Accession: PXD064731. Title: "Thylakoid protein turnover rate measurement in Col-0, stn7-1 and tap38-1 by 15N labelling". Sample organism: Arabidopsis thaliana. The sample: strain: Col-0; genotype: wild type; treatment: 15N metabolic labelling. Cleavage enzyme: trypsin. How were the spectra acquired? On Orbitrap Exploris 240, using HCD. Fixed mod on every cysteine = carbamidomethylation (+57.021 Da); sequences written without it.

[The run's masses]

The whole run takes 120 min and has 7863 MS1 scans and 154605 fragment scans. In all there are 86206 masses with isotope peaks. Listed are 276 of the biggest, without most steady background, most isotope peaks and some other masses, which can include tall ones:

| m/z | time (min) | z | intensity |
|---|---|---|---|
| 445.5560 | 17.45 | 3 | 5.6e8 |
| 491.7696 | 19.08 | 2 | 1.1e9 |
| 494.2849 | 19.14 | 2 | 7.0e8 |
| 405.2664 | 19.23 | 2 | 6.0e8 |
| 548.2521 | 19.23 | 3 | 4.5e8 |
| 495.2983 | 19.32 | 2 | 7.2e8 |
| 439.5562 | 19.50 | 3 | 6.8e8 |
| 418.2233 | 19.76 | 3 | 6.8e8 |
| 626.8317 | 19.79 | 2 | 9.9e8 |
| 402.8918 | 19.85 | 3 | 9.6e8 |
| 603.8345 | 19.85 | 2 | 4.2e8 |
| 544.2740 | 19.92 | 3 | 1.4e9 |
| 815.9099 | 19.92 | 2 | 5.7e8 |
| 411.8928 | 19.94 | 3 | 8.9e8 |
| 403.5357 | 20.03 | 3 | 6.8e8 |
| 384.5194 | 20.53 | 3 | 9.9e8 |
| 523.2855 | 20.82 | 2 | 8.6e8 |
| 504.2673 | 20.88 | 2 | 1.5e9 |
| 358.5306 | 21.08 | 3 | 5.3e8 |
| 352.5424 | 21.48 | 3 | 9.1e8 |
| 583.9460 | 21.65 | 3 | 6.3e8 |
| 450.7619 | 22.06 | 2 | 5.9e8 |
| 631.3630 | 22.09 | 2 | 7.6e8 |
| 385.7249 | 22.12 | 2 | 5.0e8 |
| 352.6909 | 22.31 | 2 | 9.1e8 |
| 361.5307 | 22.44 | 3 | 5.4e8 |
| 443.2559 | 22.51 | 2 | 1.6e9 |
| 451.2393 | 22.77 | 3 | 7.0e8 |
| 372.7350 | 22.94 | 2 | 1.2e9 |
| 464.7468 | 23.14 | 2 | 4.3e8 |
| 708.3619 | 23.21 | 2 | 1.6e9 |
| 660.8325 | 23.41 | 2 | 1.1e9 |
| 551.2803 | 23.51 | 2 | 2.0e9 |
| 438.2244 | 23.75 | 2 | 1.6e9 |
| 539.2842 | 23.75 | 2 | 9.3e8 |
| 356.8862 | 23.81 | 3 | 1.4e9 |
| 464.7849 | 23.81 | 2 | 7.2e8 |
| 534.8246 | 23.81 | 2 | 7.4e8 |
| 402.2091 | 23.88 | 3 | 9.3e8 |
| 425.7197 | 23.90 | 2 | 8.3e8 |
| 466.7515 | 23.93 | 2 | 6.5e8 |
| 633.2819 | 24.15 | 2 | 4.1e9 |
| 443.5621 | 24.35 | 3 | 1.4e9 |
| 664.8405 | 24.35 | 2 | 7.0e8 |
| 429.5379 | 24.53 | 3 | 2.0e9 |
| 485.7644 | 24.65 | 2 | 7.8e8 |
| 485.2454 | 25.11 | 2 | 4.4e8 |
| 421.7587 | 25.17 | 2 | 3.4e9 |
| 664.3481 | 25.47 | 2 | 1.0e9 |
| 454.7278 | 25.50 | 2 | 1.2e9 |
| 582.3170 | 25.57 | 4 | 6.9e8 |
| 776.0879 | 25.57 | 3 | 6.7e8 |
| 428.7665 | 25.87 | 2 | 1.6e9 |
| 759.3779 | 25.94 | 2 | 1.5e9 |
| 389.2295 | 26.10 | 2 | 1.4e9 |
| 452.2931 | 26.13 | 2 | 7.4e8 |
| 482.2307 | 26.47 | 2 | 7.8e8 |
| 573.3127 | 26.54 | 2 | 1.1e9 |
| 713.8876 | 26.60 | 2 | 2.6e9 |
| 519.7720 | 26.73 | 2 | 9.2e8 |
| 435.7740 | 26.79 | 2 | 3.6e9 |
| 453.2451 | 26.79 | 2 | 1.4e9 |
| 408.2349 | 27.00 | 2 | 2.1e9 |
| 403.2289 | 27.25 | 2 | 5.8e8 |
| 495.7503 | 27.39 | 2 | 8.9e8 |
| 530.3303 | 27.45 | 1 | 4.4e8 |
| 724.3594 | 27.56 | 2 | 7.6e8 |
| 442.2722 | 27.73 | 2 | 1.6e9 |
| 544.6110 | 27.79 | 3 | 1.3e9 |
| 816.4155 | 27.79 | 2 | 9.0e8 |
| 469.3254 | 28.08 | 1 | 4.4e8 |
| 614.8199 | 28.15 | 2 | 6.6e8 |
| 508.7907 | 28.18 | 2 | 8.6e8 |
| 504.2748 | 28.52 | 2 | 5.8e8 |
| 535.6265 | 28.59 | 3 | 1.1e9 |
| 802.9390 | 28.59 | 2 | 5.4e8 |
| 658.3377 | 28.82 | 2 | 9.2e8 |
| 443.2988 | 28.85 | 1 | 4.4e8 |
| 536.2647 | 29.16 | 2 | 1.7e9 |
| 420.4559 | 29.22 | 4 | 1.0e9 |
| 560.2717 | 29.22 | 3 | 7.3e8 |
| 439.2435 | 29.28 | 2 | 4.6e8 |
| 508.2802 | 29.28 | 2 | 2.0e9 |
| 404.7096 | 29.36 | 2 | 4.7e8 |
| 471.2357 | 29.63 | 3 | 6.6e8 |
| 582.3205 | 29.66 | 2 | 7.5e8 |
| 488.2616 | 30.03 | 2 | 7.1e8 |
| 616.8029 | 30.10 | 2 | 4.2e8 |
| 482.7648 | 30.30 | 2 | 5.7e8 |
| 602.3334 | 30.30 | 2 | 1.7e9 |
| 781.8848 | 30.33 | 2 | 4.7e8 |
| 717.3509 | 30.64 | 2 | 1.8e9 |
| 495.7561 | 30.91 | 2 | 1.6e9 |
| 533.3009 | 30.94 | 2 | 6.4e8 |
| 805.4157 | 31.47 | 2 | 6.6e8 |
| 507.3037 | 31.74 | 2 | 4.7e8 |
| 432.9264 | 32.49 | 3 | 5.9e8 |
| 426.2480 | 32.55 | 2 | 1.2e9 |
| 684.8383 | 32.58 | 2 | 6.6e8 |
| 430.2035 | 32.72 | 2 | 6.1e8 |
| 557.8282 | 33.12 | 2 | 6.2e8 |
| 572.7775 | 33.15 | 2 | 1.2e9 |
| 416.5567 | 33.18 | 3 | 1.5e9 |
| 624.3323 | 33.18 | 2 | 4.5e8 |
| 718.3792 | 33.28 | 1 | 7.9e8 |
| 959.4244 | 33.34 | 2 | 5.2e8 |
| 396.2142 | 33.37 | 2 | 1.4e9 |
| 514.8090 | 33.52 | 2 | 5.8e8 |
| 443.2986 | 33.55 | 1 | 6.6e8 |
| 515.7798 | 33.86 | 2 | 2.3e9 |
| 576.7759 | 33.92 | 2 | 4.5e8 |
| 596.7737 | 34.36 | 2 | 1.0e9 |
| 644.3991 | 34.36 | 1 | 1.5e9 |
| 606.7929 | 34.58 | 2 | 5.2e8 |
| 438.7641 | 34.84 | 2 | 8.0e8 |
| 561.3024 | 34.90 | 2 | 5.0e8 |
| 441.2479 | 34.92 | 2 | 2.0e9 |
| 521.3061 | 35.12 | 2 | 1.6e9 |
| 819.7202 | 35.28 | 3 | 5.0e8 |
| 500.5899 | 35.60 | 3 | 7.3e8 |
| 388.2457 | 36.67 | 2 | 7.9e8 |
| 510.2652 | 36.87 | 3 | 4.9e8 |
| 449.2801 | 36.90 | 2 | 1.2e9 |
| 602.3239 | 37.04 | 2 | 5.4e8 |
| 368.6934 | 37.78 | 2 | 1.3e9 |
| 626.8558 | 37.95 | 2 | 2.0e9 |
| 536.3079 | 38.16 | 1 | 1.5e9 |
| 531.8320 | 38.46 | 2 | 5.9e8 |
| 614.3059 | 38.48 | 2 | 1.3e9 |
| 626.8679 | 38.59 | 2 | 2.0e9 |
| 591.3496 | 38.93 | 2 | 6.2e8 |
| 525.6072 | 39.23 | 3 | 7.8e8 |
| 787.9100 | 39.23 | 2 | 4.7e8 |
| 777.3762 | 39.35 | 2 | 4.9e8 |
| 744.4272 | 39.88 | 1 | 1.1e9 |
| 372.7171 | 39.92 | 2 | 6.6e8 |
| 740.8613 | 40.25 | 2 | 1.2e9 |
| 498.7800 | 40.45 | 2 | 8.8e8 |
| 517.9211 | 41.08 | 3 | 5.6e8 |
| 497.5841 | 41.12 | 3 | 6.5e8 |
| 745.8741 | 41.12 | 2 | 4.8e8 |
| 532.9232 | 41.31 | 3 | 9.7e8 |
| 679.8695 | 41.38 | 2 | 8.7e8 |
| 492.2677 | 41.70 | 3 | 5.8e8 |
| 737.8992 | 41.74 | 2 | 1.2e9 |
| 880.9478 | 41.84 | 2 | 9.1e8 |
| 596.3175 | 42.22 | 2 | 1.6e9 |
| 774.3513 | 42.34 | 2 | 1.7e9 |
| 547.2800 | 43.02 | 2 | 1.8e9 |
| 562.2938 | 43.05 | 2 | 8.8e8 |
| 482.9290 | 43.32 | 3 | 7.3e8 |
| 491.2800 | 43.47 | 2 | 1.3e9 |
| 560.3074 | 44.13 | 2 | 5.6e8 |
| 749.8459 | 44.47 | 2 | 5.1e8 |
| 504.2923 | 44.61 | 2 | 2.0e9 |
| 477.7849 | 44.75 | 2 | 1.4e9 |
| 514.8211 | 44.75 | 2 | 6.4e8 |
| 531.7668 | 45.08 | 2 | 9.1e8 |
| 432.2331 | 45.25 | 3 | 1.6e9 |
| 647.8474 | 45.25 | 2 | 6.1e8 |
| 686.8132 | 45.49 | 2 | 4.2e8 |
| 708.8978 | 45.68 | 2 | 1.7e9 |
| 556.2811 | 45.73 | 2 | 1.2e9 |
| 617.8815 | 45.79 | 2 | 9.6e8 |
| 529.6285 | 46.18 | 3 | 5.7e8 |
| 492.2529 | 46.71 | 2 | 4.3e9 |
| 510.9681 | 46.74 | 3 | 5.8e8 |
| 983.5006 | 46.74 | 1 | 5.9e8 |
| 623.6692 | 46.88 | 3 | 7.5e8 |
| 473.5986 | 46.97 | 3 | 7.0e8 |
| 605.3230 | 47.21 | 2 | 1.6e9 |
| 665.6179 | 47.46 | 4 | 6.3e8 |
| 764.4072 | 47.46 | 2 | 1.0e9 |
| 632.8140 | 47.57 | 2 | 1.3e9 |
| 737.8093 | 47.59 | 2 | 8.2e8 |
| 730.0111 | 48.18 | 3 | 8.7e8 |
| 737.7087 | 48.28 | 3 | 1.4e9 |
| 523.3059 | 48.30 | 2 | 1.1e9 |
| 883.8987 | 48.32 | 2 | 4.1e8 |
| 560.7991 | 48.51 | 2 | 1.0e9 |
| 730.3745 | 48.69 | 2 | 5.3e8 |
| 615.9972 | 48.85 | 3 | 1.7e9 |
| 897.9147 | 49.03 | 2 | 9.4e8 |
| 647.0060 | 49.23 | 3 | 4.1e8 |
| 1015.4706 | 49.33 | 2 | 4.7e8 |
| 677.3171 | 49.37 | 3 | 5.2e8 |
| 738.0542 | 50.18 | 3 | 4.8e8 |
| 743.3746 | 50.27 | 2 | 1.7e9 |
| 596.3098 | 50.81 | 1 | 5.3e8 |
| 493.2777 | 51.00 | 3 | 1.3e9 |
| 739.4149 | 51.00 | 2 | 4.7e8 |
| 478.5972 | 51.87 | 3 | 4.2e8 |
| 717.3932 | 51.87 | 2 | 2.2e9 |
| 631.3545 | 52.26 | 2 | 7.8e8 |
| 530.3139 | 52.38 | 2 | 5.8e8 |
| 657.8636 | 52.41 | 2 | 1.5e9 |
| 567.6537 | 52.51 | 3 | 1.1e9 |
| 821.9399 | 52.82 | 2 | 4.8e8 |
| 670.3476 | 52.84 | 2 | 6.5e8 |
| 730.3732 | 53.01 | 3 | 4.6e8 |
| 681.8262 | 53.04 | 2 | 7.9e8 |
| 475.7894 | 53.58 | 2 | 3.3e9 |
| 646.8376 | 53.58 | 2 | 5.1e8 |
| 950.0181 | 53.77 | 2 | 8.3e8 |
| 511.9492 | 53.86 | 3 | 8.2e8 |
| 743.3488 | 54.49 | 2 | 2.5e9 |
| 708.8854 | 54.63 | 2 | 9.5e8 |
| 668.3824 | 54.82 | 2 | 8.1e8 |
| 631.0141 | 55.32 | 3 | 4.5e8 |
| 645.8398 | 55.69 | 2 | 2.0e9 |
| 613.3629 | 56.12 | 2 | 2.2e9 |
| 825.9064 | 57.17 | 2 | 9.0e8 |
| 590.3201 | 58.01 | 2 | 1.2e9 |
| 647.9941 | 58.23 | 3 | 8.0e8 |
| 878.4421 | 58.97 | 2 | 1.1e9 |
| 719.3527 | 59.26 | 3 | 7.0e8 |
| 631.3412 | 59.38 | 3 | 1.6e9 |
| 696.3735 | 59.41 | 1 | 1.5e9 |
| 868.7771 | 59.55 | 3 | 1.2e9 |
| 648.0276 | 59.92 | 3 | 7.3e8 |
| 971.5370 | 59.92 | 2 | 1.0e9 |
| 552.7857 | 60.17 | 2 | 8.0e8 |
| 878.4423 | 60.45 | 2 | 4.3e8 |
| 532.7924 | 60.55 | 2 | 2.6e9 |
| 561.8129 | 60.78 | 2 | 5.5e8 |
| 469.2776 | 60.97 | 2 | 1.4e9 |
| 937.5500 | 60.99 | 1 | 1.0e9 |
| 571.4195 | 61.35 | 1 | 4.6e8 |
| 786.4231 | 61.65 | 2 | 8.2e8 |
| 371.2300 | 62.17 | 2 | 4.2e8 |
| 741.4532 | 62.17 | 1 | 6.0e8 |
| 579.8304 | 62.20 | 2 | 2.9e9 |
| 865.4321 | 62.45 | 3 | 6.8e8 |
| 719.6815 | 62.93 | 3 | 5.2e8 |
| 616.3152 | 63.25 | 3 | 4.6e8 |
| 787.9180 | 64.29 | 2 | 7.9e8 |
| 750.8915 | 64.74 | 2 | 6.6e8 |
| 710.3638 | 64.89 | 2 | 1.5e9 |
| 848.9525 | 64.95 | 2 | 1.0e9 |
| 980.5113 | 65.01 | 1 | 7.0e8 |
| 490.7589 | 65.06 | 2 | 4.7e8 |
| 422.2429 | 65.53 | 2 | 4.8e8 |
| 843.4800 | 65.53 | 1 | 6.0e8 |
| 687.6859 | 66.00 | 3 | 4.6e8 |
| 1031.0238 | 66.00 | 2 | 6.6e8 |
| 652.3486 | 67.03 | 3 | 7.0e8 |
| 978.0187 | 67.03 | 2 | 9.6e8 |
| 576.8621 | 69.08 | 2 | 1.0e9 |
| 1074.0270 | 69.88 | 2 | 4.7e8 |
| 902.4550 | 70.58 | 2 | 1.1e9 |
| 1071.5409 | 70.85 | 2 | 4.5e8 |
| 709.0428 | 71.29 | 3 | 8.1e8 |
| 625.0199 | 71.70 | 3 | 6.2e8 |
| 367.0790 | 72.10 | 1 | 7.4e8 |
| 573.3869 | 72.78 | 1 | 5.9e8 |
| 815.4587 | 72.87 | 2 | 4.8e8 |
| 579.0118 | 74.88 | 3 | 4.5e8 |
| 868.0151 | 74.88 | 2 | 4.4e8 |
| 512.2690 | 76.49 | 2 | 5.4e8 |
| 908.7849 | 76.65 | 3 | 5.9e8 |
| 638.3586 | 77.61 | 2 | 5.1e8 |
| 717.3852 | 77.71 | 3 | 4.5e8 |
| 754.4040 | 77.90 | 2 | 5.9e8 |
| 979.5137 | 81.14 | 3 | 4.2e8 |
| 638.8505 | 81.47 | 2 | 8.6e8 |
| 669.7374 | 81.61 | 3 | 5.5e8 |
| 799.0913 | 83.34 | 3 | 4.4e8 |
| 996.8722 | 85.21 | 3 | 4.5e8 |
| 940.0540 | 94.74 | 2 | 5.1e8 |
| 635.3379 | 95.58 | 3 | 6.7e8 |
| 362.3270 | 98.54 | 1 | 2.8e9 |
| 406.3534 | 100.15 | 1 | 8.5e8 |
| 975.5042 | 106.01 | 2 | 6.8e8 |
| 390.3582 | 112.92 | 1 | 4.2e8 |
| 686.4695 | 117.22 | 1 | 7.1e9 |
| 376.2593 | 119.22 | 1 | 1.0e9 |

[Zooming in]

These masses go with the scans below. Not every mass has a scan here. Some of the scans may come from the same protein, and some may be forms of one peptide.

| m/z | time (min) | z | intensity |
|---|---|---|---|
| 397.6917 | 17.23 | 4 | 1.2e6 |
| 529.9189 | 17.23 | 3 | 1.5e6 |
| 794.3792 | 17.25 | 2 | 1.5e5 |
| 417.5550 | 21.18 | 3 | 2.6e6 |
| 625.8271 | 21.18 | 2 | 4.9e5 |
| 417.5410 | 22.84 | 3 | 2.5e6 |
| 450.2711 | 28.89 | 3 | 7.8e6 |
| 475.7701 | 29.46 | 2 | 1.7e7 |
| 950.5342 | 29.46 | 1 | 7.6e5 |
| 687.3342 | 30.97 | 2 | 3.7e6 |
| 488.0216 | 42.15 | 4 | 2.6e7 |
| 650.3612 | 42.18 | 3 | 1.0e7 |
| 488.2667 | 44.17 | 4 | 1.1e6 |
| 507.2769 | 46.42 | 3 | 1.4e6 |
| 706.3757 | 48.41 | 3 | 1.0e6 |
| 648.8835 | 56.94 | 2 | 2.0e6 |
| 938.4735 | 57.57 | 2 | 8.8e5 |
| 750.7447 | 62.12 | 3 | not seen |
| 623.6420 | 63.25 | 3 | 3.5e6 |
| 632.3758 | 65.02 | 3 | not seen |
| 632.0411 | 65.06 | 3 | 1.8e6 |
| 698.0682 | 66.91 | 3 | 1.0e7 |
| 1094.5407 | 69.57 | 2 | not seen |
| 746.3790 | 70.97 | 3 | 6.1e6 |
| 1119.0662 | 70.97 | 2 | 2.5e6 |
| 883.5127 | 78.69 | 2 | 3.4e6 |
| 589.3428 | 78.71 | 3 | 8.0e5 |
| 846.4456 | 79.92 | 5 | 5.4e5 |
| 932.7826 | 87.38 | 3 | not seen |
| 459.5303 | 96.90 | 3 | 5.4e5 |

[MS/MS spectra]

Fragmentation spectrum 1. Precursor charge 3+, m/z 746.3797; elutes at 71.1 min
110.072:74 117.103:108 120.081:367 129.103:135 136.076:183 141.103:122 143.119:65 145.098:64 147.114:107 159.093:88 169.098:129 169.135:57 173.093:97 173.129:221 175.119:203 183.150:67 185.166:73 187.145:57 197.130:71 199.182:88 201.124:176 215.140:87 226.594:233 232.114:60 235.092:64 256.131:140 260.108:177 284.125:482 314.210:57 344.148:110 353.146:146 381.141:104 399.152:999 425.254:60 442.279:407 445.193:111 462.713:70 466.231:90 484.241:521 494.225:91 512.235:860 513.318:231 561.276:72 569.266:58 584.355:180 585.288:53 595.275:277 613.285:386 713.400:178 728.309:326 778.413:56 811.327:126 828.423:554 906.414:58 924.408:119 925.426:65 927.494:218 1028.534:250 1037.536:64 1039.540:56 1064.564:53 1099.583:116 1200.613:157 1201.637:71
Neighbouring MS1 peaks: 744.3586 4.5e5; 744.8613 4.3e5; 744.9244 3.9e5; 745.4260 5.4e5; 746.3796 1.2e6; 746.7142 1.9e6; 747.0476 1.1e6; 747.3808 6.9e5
Interpretation: VCTDSTFLITATVDEAAPGLR, 99%
Protein: Mitochondrial outer membrane protein porin 1 (VDAC1, Q9SRH5)
Assigned peaks: {"120.081": "F immonium", "175.119": "y1", "232.114": "a2", "260.108": "b2", "344.148": "VDE internal", "425.254": "y4-NH3", "442.279": "y4", "445.193": "TVDE internal", "513.318": "y5", "584.355": "y6", "713.400": "y7", "811.327": "b7", "828.423": "y8", "906.414": "b8-H2O", "924.408": "b8", "927.494": "y9", "1028.534": "y10", "1099.583": "y11", "1200.613": "y12"}

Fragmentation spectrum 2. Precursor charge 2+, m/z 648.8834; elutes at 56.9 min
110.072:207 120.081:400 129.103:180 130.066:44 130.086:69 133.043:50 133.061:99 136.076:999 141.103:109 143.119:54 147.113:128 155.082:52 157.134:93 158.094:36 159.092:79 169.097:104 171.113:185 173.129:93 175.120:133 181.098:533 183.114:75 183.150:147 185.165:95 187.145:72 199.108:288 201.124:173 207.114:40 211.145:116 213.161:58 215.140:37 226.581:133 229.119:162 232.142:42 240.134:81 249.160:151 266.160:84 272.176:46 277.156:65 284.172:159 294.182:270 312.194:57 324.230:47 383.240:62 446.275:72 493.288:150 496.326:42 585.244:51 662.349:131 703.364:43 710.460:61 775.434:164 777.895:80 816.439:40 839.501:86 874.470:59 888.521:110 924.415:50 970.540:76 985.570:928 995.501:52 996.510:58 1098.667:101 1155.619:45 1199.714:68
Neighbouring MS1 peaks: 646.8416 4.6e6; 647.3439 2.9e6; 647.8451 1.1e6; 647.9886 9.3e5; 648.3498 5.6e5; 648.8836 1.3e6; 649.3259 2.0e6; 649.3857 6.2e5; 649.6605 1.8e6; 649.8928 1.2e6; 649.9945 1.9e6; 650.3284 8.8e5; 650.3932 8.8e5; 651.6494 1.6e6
Interpretation: PTLPLLTDSALR, 99%
Protein: Chloroplastic import inner membrane translocase subunit HP30-2 (HP30-2, Q9FLT9)
Assigned peaks: {"158.094": "y1-NH3", "171.113": "a2", "175.120": "y1", "181.098": "b2-H2O", "199.108": "b2", "294.182": "b3-H2O", "312.194": "b3", "324.230": "LPL internal", "446.275": "y4", "493.288": "y9++", "662.349": "y6", "775.434": "y7", "888.521": "y8", "985.570": "y9", "1098.667": "y10", "1199.714": "y11"}

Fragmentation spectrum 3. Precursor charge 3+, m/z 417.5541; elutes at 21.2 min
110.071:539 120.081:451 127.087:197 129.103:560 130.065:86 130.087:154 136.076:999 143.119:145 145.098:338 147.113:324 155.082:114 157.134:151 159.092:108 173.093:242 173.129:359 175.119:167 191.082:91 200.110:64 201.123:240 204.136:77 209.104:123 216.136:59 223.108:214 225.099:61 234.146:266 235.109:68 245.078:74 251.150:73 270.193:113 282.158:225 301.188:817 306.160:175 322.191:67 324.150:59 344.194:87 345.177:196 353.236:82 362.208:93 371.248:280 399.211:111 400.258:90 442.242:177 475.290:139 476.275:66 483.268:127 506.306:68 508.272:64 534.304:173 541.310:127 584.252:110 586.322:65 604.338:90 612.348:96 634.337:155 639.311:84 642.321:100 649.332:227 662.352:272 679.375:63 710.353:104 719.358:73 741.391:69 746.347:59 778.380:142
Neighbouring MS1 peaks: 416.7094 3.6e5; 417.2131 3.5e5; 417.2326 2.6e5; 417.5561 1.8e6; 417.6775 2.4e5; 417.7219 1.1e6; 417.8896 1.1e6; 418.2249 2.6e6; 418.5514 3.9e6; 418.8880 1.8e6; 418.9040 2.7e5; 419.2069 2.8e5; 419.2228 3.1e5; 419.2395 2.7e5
Interpretation: ALHWMAVAHSK, 99%
Protein: Galactolipid galactosyltransferase SFR2, chloroplastic (SFR2, Q93Y07)
Assigned peaks: {"110.071": "H immonium", "129.103": "y1-H2O", "130.087": "y1-NH3", "147.113": "y1", "157.134": "a2", "159.092": "W immonium", "216.136": "y2-H2O", "234.146": "y2", "322.191": "b3", "442.242": "y4", "508.272": "b4", "541.310": "y5", "612.348": "y6", "639.311": "b5", "710.353": "b6"}

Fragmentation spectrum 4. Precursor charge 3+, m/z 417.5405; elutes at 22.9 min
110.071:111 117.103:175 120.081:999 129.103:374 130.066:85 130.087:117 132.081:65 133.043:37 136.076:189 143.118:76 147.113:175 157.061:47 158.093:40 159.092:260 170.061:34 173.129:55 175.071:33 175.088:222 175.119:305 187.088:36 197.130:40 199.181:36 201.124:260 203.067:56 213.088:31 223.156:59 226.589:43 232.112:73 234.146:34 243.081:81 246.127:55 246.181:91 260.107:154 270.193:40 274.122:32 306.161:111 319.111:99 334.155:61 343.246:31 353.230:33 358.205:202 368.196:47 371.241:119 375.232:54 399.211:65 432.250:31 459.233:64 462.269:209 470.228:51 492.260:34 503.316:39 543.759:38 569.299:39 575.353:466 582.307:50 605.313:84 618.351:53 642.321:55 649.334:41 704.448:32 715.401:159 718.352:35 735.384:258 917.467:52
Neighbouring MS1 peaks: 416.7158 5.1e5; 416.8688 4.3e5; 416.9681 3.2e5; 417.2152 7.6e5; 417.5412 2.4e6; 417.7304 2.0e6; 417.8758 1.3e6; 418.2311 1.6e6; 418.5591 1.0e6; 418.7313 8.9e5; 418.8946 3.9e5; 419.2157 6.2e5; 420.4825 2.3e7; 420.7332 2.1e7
Interpretation: FWSDPDKEVK, 99%
Protein: Galactolipid galactosyltransferase SFR2, chloroplastic (SFR2, Q93Y07)
Assigned peaks: {"120.081": "F immonium", "129.103": "y1-H2O", "130.087": "y1-NH3", "147.113": "y1", "159.092": "W immonium", "246.181": "y2", "306.161": "a2", "334.155": "b2", "358.205": "y6++", "459.233": "y8++", "470.228": "PDKE internal", "503.316": "y4", "543.759": "b9-H2O++", "569.299": "PDKEV internal", "618.351": "y5", "715.401": "y6", "917.467": "y8"}

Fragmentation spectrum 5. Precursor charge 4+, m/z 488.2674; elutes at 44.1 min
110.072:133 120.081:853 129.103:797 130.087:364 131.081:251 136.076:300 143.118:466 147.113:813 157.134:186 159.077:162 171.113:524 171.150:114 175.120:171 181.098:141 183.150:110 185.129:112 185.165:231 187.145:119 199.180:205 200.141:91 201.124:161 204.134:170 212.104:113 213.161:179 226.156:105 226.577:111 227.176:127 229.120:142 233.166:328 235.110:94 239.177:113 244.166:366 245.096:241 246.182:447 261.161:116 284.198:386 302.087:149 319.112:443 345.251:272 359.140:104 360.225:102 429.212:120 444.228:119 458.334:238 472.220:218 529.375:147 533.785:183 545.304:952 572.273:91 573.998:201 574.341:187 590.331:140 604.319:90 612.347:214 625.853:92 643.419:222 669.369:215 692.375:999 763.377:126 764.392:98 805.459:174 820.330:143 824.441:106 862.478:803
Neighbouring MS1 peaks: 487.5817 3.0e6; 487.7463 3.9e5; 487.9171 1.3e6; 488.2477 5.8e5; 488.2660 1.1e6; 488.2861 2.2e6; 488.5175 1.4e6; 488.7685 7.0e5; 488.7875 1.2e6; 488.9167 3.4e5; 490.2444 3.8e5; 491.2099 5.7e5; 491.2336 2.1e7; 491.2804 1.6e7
Interpretation: VNSAGIASALIQ[Deamidated]HEWKPK, 85%; or another sequence or form, 15%
Protein: Mitochondrial outer membrane protein porin 1 (VDAC1, Q9SRH5)
Assigned peaks: {"110.072": "H immonium", "129.103": "y1-H2O", "130.087": "y1-NH3", "147.113": "y1", "226.156": "y2-H2O", "244.166": "y2", "429.212": "b5", "533.785": "y8++", "590.331": "y9++", "625.853": "y10++", "669.369": "y11++", "824.441": "y6"}

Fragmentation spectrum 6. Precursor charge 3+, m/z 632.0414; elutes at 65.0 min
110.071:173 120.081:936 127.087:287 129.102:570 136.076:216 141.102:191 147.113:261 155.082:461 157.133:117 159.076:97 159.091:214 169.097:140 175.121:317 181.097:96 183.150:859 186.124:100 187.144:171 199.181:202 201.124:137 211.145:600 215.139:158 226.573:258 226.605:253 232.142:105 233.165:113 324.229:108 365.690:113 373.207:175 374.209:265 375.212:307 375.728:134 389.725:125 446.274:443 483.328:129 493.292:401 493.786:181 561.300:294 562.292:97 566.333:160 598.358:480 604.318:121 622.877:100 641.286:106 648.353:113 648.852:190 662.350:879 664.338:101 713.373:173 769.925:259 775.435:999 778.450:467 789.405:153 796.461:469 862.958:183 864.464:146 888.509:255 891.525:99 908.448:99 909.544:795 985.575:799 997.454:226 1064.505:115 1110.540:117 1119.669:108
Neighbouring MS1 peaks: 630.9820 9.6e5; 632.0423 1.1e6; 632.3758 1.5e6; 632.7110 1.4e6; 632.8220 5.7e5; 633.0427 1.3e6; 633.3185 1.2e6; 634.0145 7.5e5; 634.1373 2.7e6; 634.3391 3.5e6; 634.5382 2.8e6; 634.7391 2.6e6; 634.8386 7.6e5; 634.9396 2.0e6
Against scan 2, the neutral mass is about 597.35 Da heavier. Recurring here: that scan's y1, y4, y6, y7, y8, y9 and y9++. Moved by the same mass: that scan's b2 to 796.461 (b8 here), b3 to 909.544 (b9 here).
Interpretation: KGLLADPTLPLLTDSALR, 99%
Protein: Chloroplastic import inner membrane translocase subunit HP30-2 (HP30-2, Q9FLT9)
Assigned peaks: {"141.102": "b3-H2O++", "159.076": "SA internal", "169.097": "b2-NH3", "175.121": "y1", "183.150": "LP-CO internal", "186.124": "b2", "187.144": "TL-CO internal", "211.145": "LP internal", "215.139": "TL internal", "233.165": "b5-H2O++", "324.229": "LPL internal", "389.725": "b8-H2O++", "446.274": "y4", "483.328": "b5", "493.292": "y9++", "561.300": "y5", "598.358": "b6", "662.350": "y6", "775.435": "y7", "778.450": "b8-H2O", "796.461": "b8", "888.509": "y8", "891.525": "b9-H2O", "909.544": "b9", "985.575": "y9", "1119.669": "b11"}

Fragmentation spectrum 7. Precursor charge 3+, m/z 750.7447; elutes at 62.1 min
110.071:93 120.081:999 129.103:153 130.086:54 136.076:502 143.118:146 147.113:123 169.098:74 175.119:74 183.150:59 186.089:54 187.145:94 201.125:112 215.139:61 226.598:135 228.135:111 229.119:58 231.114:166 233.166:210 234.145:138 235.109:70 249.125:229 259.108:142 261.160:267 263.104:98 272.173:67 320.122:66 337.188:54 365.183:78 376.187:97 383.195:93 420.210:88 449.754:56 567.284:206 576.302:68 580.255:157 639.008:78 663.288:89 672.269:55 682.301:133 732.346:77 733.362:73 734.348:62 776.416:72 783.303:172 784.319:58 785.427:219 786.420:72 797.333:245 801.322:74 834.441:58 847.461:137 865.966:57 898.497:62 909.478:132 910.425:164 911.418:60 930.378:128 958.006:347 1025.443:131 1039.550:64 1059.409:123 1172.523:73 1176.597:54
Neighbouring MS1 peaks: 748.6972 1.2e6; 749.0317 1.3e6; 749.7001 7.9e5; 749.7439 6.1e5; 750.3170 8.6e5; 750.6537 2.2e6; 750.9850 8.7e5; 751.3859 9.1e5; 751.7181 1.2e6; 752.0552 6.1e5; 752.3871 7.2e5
Interpretation: INAGLSFTKEDLIASLTVNDK with an M+1 precursor, 90%
Protein: Mitochondrial outer membrane protein porin 1 (VDAC1, Q9SRH5)
Assigned peaks: {"120.081": "F immonium", "129.103": "y1-H2O", "130.086": "y1-NH3", "147.113": "y1", "228.135": "b2", "229.119": "y4-H2O++", "376.187": "y3", "576.302": "y5", "776.416": "y7", "786.420": "b8-H2O", "847.461": "y8", "1176.597": "b11"}

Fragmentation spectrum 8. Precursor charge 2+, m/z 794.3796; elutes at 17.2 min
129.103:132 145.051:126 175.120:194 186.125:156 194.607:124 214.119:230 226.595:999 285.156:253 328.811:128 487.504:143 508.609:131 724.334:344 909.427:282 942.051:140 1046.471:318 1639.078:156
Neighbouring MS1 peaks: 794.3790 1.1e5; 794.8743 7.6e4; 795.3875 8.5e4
Interpretation: NVAAWHNAPHAEDR, 90%
Protein: Galactolipid galactosyltransferase SFR2, chloroplastic (SFR2, Q93Y07)
Assigned peaks: {"175.120": "y1", "186.125": "a2", "214.119": "b2", "285.156": "b3", "724.334": "y6", "909.427": "y8", "1046.471": "y9"}

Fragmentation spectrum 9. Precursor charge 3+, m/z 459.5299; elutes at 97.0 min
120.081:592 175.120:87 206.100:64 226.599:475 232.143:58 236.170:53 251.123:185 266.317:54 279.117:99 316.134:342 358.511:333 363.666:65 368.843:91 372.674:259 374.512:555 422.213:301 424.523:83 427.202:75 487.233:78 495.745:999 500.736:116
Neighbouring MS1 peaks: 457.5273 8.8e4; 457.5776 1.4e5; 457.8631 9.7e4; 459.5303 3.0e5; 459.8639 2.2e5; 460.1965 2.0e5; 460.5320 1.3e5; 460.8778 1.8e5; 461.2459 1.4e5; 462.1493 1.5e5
Interpretation: not identified

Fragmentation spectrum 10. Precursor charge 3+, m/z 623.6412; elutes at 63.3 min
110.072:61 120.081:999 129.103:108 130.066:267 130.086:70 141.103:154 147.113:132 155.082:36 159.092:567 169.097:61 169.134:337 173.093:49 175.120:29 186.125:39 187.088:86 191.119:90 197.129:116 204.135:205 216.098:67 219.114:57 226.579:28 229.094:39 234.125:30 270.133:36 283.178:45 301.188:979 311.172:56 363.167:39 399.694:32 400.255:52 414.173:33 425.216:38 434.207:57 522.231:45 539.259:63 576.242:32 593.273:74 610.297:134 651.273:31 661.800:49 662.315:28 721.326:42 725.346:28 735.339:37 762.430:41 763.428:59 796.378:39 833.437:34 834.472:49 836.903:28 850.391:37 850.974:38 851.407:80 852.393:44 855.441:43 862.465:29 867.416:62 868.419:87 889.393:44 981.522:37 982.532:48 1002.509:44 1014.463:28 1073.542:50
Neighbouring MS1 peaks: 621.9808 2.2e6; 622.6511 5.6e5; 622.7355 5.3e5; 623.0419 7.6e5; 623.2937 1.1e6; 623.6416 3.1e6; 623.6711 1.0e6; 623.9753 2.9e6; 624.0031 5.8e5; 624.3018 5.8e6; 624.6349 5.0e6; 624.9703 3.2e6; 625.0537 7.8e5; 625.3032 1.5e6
Interpretation: FHHSLPPWAADYGGWK, 25%; or another sequence or form, 75%
Protein: Galactolipid galactosyltransferase SFR2, chloroplastic (SFR2, Q93Y07), if the peptide is right
Assigned peaks: {"110.072": "H immonium", "120.081": "F immonium", "129.103": "y1-H2O", "130.086": "y1-NH3", "147.113": "y1", "159.092": "W immonium", "363.167": "y6++", "434.207": "y8++", "593.273": "y5-NH3", "610.297": "y5", "725.346": "y6", "796.378": "y7", "850.391": "y8-NH3", "852.393": "y15-H2O++", "867.416": "y8", "1002.509": "b8", "1073.542": "b9"}

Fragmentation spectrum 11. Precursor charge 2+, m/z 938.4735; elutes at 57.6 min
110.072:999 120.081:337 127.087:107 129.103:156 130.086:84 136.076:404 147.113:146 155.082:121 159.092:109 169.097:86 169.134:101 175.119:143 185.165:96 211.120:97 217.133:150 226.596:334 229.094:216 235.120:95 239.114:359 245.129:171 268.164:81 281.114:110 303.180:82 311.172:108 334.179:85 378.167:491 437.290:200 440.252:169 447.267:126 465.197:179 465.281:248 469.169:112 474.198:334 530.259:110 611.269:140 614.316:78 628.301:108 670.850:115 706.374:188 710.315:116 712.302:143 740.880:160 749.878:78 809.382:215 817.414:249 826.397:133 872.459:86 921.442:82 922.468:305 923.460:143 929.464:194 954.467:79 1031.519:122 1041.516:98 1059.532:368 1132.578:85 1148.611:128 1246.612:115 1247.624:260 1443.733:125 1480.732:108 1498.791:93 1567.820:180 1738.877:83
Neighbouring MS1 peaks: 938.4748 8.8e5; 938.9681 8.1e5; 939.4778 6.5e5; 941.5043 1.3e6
Interpretation: HTDDAGLVLHPALASPFD, 99%
Protein: Galactolipid galactosyltransferase SFR2, chloroplastic (SFR2, Q93Y07)
Assigned peaks: {"110.072": "H immonium", "120.081": "F immonium", "169.097": "PA internal", "211.120": "a2", "217.133": "PF-CO internal", "235.120": "HP internal", "239.114": "b2", "245.129": "PF internal", "281.114": "y2", "378.167": "y3", "440.252": "PALAS internal", "465.197": "y4", "469.169": "b4", "530.259": "b10++", "614.316": "b12++", "670.850": "b13++", "706.374": "b14++", "710.315": "b7", "740.880": "b15-H2O++", "749.878": "b15++", "809.382": "b8", "817.414": "y8", "922.468": "b9", "929.464": "p-H2O++", "954.467": "y9", "1041.516": "b10-H2O", "1059.532": "b10", "1148.611": "y11-H2O", "1498.791": "b15", "1738.877": "y17"}

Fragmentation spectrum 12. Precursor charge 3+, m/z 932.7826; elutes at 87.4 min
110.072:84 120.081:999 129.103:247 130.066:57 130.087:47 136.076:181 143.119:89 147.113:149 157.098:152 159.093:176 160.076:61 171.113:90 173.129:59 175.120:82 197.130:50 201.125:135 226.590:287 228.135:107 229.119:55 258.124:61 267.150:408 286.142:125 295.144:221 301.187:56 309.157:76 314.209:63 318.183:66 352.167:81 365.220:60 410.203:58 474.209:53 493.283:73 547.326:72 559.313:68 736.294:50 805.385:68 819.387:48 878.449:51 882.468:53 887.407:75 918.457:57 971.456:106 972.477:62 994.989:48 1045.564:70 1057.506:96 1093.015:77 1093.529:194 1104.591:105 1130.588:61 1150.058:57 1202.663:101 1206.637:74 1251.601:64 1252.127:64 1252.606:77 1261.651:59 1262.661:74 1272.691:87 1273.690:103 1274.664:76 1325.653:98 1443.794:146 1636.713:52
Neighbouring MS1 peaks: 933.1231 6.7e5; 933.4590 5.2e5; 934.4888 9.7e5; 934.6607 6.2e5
Interpretation: FFFGLATAPAHAEDDLDDAWLQFAK, 90%
Protein: Galactolipid galactosyltransferase SFR2, chloroplastic (SFR2, Q93Y07)
Assigned peaks: {"110.072": "H immonium", "120.081": "F immonium", "129.103": "y1-H2O", "130.087": "y1-NH3", "143.119": "GL-CO internal", "147.113": "y1", "159.093": "W immonium", "171.113": "GL internal", "201.125": "y2-NH3", "229.119": "DL internal", "258.124": "AW internal", "267.150": "a2", "295.144": "b2", "318.183": "FGL internal", "352.167": "FFG internal", "365.220": "y3", "493.283": "y4", "887.407": "y15++", "971.456": "y17++", "1057.506": "y19++", "1093.015": "y20++", "1093.529": "y9", "1251.601": "y23++"}

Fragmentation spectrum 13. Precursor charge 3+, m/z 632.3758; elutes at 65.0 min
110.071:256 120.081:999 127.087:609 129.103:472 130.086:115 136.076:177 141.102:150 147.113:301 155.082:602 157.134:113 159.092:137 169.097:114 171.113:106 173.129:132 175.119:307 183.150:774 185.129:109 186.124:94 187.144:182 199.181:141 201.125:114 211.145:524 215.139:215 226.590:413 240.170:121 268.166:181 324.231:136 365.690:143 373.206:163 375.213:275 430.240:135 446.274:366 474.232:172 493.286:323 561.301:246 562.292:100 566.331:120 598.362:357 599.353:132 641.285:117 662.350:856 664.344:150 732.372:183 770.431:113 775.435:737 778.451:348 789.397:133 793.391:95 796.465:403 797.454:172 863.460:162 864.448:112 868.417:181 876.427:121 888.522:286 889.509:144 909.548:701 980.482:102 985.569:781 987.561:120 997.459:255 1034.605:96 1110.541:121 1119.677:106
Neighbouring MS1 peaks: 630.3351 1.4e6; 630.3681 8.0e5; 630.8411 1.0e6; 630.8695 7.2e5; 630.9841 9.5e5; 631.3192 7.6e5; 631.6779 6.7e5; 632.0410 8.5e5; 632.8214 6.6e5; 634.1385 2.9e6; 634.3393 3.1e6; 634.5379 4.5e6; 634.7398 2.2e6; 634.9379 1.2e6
Interpretation: KGLLADPTLPLLTDSALR with an M+1 precursor, 99%
Protein: Chloroplastic import inner membrane translocase subunit HP30-2 (HP30-2, Q9FLT9)
Assigned peaks: {"141.102": "b3-H2O++", "169.097": "b2-NH3", "175.119": "y1", "186.124": "b2", "324.231": "LPL internal", "446.274": "y4", "493.286": "y9++", "561.301": "y5", "598.362": "b6", "662.350": "y6", "775.435": "y7", "778.451": "b8-H2O", "796.465": "b8", "888.522": "y8", "909.548": "b9", "985.569": "y9", "1119.677": "b11"}

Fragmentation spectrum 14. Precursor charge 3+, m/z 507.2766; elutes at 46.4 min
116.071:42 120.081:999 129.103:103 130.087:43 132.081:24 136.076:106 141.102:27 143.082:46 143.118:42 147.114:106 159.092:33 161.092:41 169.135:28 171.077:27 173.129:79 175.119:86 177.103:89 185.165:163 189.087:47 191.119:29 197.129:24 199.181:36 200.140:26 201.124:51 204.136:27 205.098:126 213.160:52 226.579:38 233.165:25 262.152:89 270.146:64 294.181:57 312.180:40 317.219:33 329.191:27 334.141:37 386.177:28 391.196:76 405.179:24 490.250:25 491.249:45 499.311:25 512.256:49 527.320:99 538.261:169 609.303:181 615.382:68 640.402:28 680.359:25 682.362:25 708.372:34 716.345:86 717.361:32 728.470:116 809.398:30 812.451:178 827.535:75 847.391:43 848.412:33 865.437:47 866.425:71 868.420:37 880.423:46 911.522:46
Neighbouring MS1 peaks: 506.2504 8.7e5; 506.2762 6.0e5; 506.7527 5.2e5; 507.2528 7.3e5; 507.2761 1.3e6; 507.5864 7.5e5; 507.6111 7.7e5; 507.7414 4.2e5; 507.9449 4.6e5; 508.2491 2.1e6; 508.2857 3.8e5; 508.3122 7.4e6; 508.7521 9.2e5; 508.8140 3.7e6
Interpretation: KGDLLLGDVAFQ[Deamidated]SR, 99%
Protein: Mitochondrial outer membrane protein porin 1 (VDAC1, Q9SRH5)
Assigned peaks: {"120.081": "F immonium", "175.119": "y1", "262.152": "y2", "391.196": "y3", "527.320": "b5", "538.261": "y4", "609.303": "y5", "640.402": "b6", "708.372": "y6", "812.451": "b8", "880.423": "y8", "911.522": "b9"}

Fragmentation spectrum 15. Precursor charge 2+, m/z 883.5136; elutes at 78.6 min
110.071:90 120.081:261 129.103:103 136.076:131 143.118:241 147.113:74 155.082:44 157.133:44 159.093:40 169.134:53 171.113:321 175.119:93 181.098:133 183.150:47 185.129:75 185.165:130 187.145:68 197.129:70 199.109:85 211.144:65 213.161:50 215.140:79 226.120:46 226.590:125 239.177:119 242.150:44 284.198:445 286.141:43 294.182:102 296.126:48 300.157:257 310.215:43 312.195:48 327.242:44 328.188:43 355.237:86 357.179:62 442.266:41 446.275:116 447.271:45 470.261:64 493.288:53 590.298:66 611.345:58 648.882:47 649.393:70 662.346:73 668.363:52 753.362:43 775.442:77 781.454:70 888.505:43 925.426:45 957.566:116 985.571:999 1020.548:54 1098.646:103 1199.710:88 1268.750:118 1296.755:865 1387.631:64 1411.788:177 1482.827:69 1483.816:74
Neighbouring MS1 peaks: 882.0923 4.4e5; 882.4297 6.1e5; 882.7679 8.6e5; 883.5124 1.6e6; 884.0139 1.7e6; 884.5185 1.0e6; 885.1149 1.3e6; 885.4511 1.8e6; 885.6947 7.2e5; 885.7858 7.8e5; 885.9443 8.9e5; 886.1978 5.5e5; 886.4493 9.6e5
Against scan 6, this peptide measures about 128.09 Da lighter. Recurring here: scan 6's y1, y4, y6, y7, y8, y9 and y9++. Moved by the same mass: that scan's b5 to 355.237 (b4 here), b6 to 470.261 (b5 here), b8 to 668.363 (b7 here), b9 to 781.454 (b8 here).
Interpretation: GLLADPTLPLLTDSALR, 99%
Protein: Chloroplastic import inner membrane translocase subunit HP30-2 (HP30-2, Q9FLT9)
Assigned peaks: {"143.118": "a2", "157.133": "LA-CO internal", "171.113": "b2", "175.119": "y1", "181.098": "PT-H2O internal", "183.150": "LP-CO internal", "185.129": "LA internal", "187.145": "TL-CO internal", "197.129": "TL-H2O internal", "199.109": "PT internal", "211.144": "LP internal", "215.140": "TL internal", "284.198": "b3", "294.182": "PTL-H2O internal", "300.157": "LAD internal", "312.195": "PTL internal", "327.242": "a4", "355.237": "b4", "442.266": "a5", "446.275": "y4", "470.261": "b5", "493.288": "y9++", "648.882": "y12++", "662.346": "y6", "668.363": "b7", "775.442": "y7", "781.454": "b8", "888.505": "y8", "985.571": "y9", "1098.646": "y10", "1199.710": "y11", "1296.755": "y12", "1411.788": "y13", "1482.827": "y14"}

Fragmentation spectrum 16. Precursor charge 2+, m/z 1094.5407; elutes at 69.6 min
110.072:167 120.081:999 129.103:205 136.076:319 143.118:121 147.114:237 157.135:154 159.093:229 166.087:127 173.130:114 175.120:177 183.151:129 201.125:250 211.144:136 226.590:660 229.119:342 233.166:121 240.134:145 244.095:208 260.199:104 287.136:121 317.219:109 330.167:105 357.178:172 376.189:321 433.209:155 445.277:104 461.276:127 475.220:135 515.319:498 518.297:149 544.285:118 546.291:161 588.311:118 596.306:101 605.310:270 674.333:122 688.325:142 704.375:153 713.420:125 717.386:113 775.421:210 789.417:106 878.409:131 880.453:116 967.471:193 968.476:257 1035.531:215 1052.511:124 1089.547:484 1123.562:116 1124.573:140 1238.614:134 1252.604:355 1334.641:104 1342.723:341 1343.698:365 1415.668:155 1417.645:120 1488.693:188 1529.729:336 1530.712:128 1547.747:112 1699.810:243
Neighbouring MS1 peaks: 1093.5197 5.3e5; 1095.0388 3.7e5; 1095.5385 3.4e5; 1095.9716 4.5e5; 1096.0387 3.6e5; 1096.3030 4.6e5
Interpretation: LDFIGINYYGQEAVCGAGLK, 99%
Protein: Galactolipid galactosyltransferase SFR2, chloroplastic (SFR2, Q93Y07)
Assigned peaks: {"120.081": "F immonium", "129.103": "y1-H2O", "136.076": "Y immonium", "147.114": "y1", "201.125": "a2", "229.119": "b2", "260.199": "y2", "317.219": "y3", "376.189": "b3", "433.209": "DFIG internal", "445.277": "y5", "518.297": "a5", "546.291": "b5", "605.310": "y6", "704.375": "y7", "775.421": "y8", "1089.547": "y11", "1252.604": "y12", "1415.668": "y13", "1529.729": "y14", "1699.810": "y16"}

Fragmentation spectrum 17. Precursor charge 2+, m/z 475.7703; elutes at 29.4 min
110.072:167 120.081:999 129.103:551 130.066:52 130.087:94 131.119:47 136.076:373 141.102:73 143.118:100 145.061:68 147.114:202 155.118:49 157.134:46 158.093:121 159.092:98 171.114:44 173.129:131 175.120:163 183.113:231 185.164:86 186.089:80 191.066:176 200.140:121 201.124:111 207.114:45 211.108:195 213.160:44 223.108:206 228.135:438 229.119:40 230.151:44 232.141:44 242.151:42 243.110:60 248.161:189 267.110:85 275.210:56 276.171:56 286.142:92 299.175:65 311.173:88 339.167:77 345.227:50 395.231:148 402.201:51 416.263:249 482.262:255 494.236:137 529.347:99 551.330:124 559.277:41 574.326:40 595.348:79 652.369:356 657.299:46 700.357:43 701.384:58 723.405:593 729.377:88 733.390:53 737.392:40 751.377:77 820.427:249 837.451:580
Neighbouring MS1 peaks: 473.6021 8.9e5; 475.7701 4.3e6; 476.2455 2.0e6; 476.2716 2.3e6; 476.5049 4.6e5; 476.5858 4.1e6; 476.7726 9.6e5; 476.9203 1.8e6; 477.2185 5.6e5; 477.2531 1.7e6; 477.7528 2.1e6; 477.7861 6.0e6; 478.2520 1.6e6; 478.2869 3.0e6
Interpretation: INAGLSFTK, 99%
Protein: Mitochondrial outer membrane protein porin 1 (VDAC1, Q9SRH5)
Assigned peaks: {"120.081": "F immonium", "129.103": "y1-H2O", "130.087": "y1-NH3", "143.118": "GL-CO internal", "147.114": "y1", "158.093": "NA-CO internal", "171.114": "GL internal", "173.129": "LS-CO internal", "183.113": "LS-H2O internal", "186.089": "NA internal", "200.140": "a2", "201.124": "LS internal", "211.108": "b2-NH3", "228.135": "b2", "230.151": "y2-H2O", "242.151": "AGL internal", "243.110": "NAG internal", "248.161": "y2", "299.175": "b3", "339.167": "b4-NH3", "395.231": "y3", "482.262": "y4", "595.348": "y5", "652.369": "y6", "723.405": "y7", "820.427": "y8-NH3", "837.451": "y8"}

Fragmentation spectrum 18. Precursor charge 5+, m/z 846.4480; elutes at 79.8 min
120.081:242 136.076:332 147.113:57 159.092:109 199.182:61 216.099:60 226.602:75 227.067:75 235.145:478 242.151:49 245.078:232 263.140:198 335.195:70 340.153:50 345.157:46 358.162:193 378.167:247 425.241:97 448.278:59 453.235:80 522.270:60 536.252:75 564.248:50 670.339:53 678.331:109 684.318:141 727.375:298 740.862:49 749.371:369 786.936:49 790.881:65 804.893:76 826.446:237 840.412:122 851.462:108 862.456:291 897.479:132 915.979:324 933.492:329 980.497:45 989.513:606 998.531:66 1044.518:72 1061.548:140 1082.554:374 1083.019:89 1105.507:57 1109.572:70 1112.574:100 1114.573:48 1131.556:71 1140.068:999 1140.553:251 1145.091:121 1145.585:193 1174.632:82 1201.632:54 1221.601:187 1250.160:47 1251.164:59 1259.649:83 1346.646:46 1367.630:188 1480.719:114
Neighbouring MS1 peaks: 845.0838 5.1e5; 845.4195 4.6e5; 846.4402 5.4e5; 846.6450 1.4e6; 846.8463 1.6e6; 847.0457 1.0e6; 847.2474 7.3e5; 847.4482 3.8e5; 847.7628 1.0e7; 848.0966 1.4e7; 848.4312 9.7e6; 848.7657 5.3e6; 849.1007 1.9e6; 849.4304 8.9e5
Interpretation: EDLIASLTVNDKGDLLNASYYHIVNPLFNTAVGAEVSHK, 90%
Protein: Mitochondrial outer membrane protein porin 1 (VDAC1, Q9SRH5)
Assigned peaks: {"120.081": "F immonium", "136.076": "Y immonium", "147.113": "y1", "227.067": "b2-H2O", "245.078": "b2", "340.153": "b3-H2O", "358.162": "b3", "453.235": "b4-H2O", "727.375": "y7", "826.446": "y8", "897.479": "y9", "998.531": "y10", "1112.574": "y11", "1140.068": "b21-NH3++", "1259.649": "y12"}

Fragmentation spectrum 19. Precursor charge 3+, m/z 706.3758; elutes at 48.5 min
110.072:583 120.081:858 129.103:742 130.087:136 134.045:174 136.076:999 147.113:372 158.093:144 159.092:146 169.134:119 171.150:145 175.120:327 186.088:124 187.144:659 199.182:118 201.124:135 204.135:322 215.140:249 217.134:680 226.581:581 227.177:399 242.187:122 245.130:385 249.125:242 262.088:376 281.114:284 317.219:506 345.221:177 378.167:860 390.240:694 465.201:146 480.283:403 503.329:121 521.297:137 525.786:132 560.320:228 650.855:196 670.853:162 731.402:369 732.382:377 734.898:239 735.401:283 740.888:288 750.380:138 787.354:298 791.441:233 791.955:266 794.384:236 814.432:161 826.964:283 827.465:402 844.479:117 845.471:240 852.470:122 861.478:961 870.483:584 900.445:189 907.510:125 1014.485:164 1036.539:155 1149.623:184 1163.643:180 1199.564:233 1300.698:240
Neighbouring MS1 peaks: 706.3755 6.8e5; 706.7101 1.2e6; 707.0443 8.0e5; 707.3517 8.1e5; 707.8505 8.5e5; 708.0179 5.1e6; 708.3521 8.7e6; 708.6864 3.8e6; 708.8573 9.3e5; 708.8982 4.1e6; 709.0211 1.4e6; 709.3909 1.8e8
Relative to scan 11, this peptide measures about 241.17 Da heavier. Shared peaks include that scan's y2, y3 and y4. Shifted by that mass, divided by the ion's charge: scan 11's b9 to 1163.643 (b11 here), b10 to 1300.698 (b12 here), b10++ to 650.855 (b12++ here), b12++ to 734.898 (b14++ here), b13++ to 791.441 (b15++ here).
Interpretation: IKHTDDAGLVLHPALASPFD, 99%
Protein: Galactolipid galactosyltransferase SFR2, chloroplastic (SFR2, Q93Y07)
Assigned peaks: {"110.072": "H immonium", "120.081": "F immonium", "134.045": "y1", "242.187": "b2", "281.114": "y2", "378.167": "y3", "465.201": "y4", "525.786": "b10++", "650.855": "b12++", "734.898": "b14++", "735.401": "b14++ M+1", "791.441": "b15++", "826.964": "b16++", "827.465": "b16++ M+1", "861.478": "b17-H2O++", "870.483": "b17++", "1163.643": "b11", "1300.698": "b12"}

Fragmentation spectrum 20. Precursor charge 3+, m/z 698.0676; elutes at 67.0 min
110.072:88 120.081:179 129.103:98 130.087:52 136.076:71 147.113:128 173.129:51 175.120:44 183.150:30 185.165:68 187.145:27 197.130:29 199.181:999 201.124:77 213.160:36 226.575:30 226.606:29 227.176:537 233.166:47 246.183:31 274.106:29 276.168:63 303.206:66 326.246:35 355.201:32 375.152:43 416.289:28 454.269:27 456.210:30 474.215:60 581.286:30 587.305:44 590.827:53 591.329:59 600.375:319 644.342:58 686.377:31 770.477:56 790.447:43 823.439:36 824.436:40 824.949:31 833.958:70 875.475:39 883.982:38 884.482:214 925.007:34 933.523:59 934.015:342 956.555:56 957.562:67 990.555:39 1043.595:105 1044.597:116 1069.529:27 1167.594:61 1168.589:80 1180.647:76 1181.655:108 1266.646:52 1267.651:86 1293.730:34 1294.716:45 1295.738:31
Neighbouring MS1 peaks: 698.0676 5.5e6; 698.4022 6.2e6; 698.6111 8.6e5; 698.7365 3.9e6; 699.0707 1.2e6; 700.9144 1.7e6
Interpretation: IIVTSADVLHSWAVPSLGVK, 99%
Protein: Cytochrome c oxidase subunit 2 (COX2, P93285)
Assigned peaks: {"110.072": "H immonium", "129.103": "y1-H2O", "130.087": "y1-NH3", "147.113": "y1", "173.129": "VT-CO internal", "185.165": "IV-CO internal", "197.130": "VP internal", "199.181": "a2", "201.124": "VT internal", "213.160": "IV internal", "227.176": "b2", "246.183": "y2", "274.106": "SAD internal", "303.206": "y3", "326.246": "b3", "355.201": "AVPS internal", "375.152": "TSAD internal", "416.289": "y4", "454.269": "PSLGV internal", "590.827": "y11++", "591.329": "y11++ M+1", "600.375": "y6", "770.477": "y8", "824.949": "y16-NH3++", "875.475": "y17-NH3++", "883.982": "y17++", "925.007": "y18-NH3++", "933.523": "y18++", "956.555": "y9", "957.562": "y9 M+1", "1043.595": "y10", "1044.597": "y10 M+1", "1180.647": "y11", "1181.655": "y11 M+1", "1293.730": "y12"}

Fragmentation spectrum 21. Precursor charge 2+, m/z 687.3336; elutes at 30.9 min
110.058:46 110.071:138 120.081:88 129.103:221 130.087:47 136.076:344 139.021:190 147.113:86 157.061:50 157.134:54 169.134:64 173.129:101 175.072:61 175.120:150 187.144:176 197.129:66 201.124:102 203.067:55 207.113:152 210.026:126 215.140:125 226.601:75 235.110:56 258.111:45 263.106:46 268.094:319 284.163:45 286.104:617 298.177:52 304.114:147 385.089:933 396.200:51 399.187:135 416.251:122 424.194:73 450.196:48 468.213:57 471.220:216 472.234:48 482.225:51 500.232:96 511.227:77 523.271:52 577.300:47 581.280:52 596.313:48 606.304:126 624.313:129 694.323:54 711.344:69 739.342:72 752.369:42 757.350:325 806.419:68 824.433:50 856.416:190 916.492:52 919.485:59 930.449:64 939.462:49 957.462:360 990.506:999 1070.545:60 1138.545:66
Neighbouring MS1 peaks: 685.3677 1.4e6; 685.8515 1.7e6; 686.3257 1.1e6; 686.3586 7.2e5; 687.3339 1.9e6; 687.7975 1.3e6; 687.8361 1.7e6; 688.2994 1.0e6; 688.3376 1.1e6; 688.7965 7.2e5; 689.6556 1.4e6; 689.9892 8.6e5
Interpretation: DSTITVGTQHSLD, 99%
Protein: Mitochondrial outer membrane protein porin 1 (VDAC1, Q9SRH5)
Assigned peaks: {"110.071": "H immonium", "175.072": "a2", "203.067": "b2", "286.104": "b3-H2O", "304.114": "b3", "399.187": "b4-H2O", "424.194": "GTQH internal", "471.220": "y4", "500.232": "b5-H2O", "577.300": "y11-H2O++", "739.342": "y7-H2O", "757.350": "y7", "856.416": "y8", "939.462": "y9-H2O", "957.462": "y9", "1070.545": "y10"}

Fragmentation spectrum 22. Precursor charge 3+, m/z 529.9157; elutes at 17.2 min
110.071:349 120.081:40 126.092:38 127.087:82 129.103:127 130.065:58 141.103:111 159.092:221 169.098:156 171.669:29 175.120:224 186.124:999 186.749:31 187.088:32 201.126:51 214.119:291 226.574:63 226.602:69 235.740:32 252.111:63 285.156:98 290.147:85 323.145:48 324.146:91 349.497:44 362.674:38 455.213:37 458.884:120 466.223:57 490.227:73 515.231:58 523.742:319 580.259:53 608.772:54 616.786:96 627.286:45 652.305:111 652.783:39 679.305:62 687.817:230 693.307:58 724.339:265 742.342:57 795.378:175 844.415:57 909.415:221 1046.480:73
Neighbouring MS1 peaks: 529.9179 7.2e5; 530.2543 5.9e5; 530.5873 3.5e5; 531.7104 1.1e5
Same neutral mass as scan 8, in a different charge state and at about the same time. Shared peaks include scan 8's b2, b3, y1, y6, y8 and y9.
Interpretation: NVAAWHNAPHAEDR, 90%
Protein: Galactolipid galactosyltransferase SFR2, chloroplastic (SFR2, Q93Y07)
Assigned peaks: {"110.071": "H immonium", "141.103": "AP-CO internal", "159.092": "W immonium", "169.098": "AP internal", "175.120": "y1", "186.124": "a2", "214.119": "b2", "252.111": "HN internal", "285.156": "b3", "290.147": "y2", "323.145": "HNA internal", "324.146": "WH internal", "362.674": "y6++", "455.213": "y8++", "458.884": "y12+++", "466.223": "AAWH internal", "490.227": "y4", "515.231": "y9-NH3++", "523.742": "y9++", "616.786": "y10++", "627.286": "y5", "652.305": "y11++", "679.305": "y12-NH3++", "687.817": "y12++", "724.339": "y6", "795.378": "y7", "909.415": "y8", "1046.480": "y9"}

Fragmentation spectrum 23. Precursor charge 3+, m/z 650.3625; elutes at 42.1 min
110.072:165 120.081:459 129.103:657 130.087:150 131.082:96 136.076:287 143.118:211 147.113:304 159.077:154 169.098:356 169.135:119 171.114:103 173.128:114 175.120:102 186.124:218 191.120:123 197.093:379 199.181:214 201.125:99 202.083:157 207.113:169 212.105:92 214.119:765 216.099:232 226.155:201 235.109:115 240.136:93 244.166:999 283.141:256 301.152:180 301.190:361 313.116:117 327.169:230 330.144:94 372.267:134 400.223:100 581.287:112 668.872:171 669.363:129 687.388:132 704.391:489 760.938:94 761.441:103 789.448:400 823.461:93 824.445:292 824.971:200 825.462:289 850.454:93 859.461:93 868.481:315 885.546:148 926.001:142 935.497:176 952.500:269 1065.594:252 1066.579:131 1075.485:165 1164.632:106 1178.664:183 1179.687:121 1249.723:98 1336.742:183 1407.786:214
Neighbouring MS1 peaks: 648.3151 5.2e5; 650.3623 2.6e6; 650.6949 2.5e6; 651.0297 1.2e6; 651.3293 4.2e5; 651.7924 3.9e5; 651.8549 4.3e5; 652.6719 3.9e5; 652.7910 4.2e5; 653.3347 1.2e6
Against scan 5, the neutral mass is about 0.97 Da lighter. Shared peaks include that scan's y1, y2 and y6. Moved by the same mass, divided by the ion's charge: that scan's y11++ to 668.872.
Interpretation: VNSAGIASALIQHEWKPK, 99%
Protein: Mitochondrial outer membrane protein porin 1 (VDAC1, Q9SRH5)
Assigned peaks: {"110.072": "H immonium", "129.103": "y1-H2O", "130.087": "y1-NH3", "131.082": "SA-CO internal", "143.118": "GI-CO internal", "147.113": "y1", "159.077": "SA internal", "171.114": "GI internal", "186.124": "a2", "197.093": "b2-NH3", "202.083": "NS internal", "214.119": "b2", "216.099": "SAG internal", "226.155": "y2-H2O", "244.166": "y2", "283.141": "b3-H2O", "301.152": "b3", "330.144": "NSAG internal", "372.267": "y3", "581.287": "HEWK internal", "668.872": "y11++", "669.363": "y5-H2O", "687.388": "y5", "704.391": "y12++", "760.938": "y13++", "761.441": "y13++ M+1", "789.448": "y14++", "824.445": "y6", "824.971": "y15++", "859.461": "y16-H2O++", "868.481": "y16++", "952.500": "y7", "1065.594": "y8", "1178.664": "y9", "1249.723": "y10", "1336.742": "y11", "1407.786": "y12"}

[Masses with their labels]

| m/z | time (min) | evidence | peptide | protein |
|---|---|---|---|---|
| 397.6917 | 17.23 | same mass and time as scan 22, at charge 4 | NVAAWHNAPHAEDR | SFR2 |
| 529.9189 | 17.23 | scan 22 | NVAAWHNAPHAEDR | SFR2 |
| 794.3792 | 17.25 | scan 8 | NVAAWHNAPHAEDR | SFR2 |
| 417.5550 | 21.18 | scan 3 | ALHWMAVAHSK | SFR2 |
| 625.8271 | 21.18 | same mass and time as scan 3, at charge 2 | ALHWMAVAHSK | SFR2 |
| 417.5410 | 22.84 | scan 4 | FWSDPDKEVK | SFR2 |
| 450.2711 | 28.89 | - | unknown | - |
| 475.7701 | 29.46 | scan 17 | INAGLSFTK | VDAC1 |
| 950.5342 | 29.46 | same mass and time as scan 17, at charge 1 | INAGLSFTK | VDAC1 |
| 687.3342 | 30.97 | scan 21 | DSTITVGTQHSLD | VDAC1 |
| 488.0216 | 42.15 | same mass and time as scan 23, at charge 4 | VNSAGIASALIQHEWKPK | VDAC1 |
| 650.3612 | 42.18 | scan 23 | VNSAGIASALIQHEWKPK | VDAC1 |
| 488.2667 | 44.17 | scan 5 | VNSAGIASALIQ[Deamidated]HEWKPK | VDAC1 |
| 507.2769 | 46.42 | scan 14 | KGDLLLGDVAFQ[Deamidated]SR | VDAC1 |
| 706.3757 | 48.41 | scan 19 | IKHTDDAGLVLHPALASPFD | SFR2 |
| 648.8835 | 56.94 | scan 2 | PTLPLLTDSALR | HP30-2 |
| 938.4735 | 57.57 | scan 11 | HTDDAGLVLHPALASPFD | SFR2 |
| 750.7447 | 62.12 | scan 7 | INAGLSFTKEDLIASLTVNDK with an M+1 precursor | VDAC1 |
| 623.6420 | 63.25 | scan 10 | FHHSLPPWAADYGGWK (only a guess) | SFR2, if the peptide is right |
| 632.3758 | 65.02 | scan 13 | KGLLADPTLPLLTDSALR with an M+1 precursor | HP30-2 |
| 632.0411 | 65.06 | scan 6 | KGLLADPTLPLLTDSALR | HP30-2 |
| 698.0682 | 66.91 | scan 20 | IIVTSADVLHSWAVPSLGVK | COX2 |
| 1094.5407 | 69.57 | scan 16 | LDFIGINYYGQEAVCGAGLK | SFR2 |
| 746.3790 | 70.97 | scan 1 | VCTDSTFLITATVDEAAPGLR | VDAC1 |
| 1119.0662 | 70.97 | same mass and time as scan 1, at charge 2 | VCTDSTFLITATVDEAAPGLR | VDAC1 |
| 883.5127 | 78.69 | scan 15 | GLLADPTLPLLTDSALR | HP30-2 |
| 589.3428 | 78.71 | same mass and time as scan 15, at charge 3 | GLLADPTLPLLTDSALR | HP30-2 |
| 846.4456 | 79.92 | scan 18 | EDLIASLTVNDKGDLLNASYYHIVNPLFNTAVGAEVSHK | VDAC1 |
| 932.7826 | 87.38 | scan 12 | FFFGLATAPAHAEDDLDDAWLQFAK | SFR2 |
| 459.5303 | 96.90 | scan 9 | unknown | - |

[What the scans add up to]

- Scans 1, 5, 7, 14, 17, 18, 21 and 23: 7 peptides of Mitochondrial outer membrane protein porin 1 (VDAC1, Q9SRH5). These scans cover residues 48-61, 71-91, 158-205, 210-222 and 231-248 of its 276 residues.
- Scans 2, 6, 13 and 15: 3 peptides of Chloroplastic import inner membrane translocase subunit HP30-2 (HP30-2, Q9FLT9). These scans cover residues 212-229 of its 259 residues.
- Scans 3, 4, 8, 11, 12, 16, 19 and 22: 7 peptides of Galactolipid galactosyltransferase SFR2, chloroplastic (SFR2, Q93Y07). These scans cover residues 61-85, 137-150, 153-162, 304-314, 369-388 and 603-622 of its 622 residues. Scan 10 may belong here too.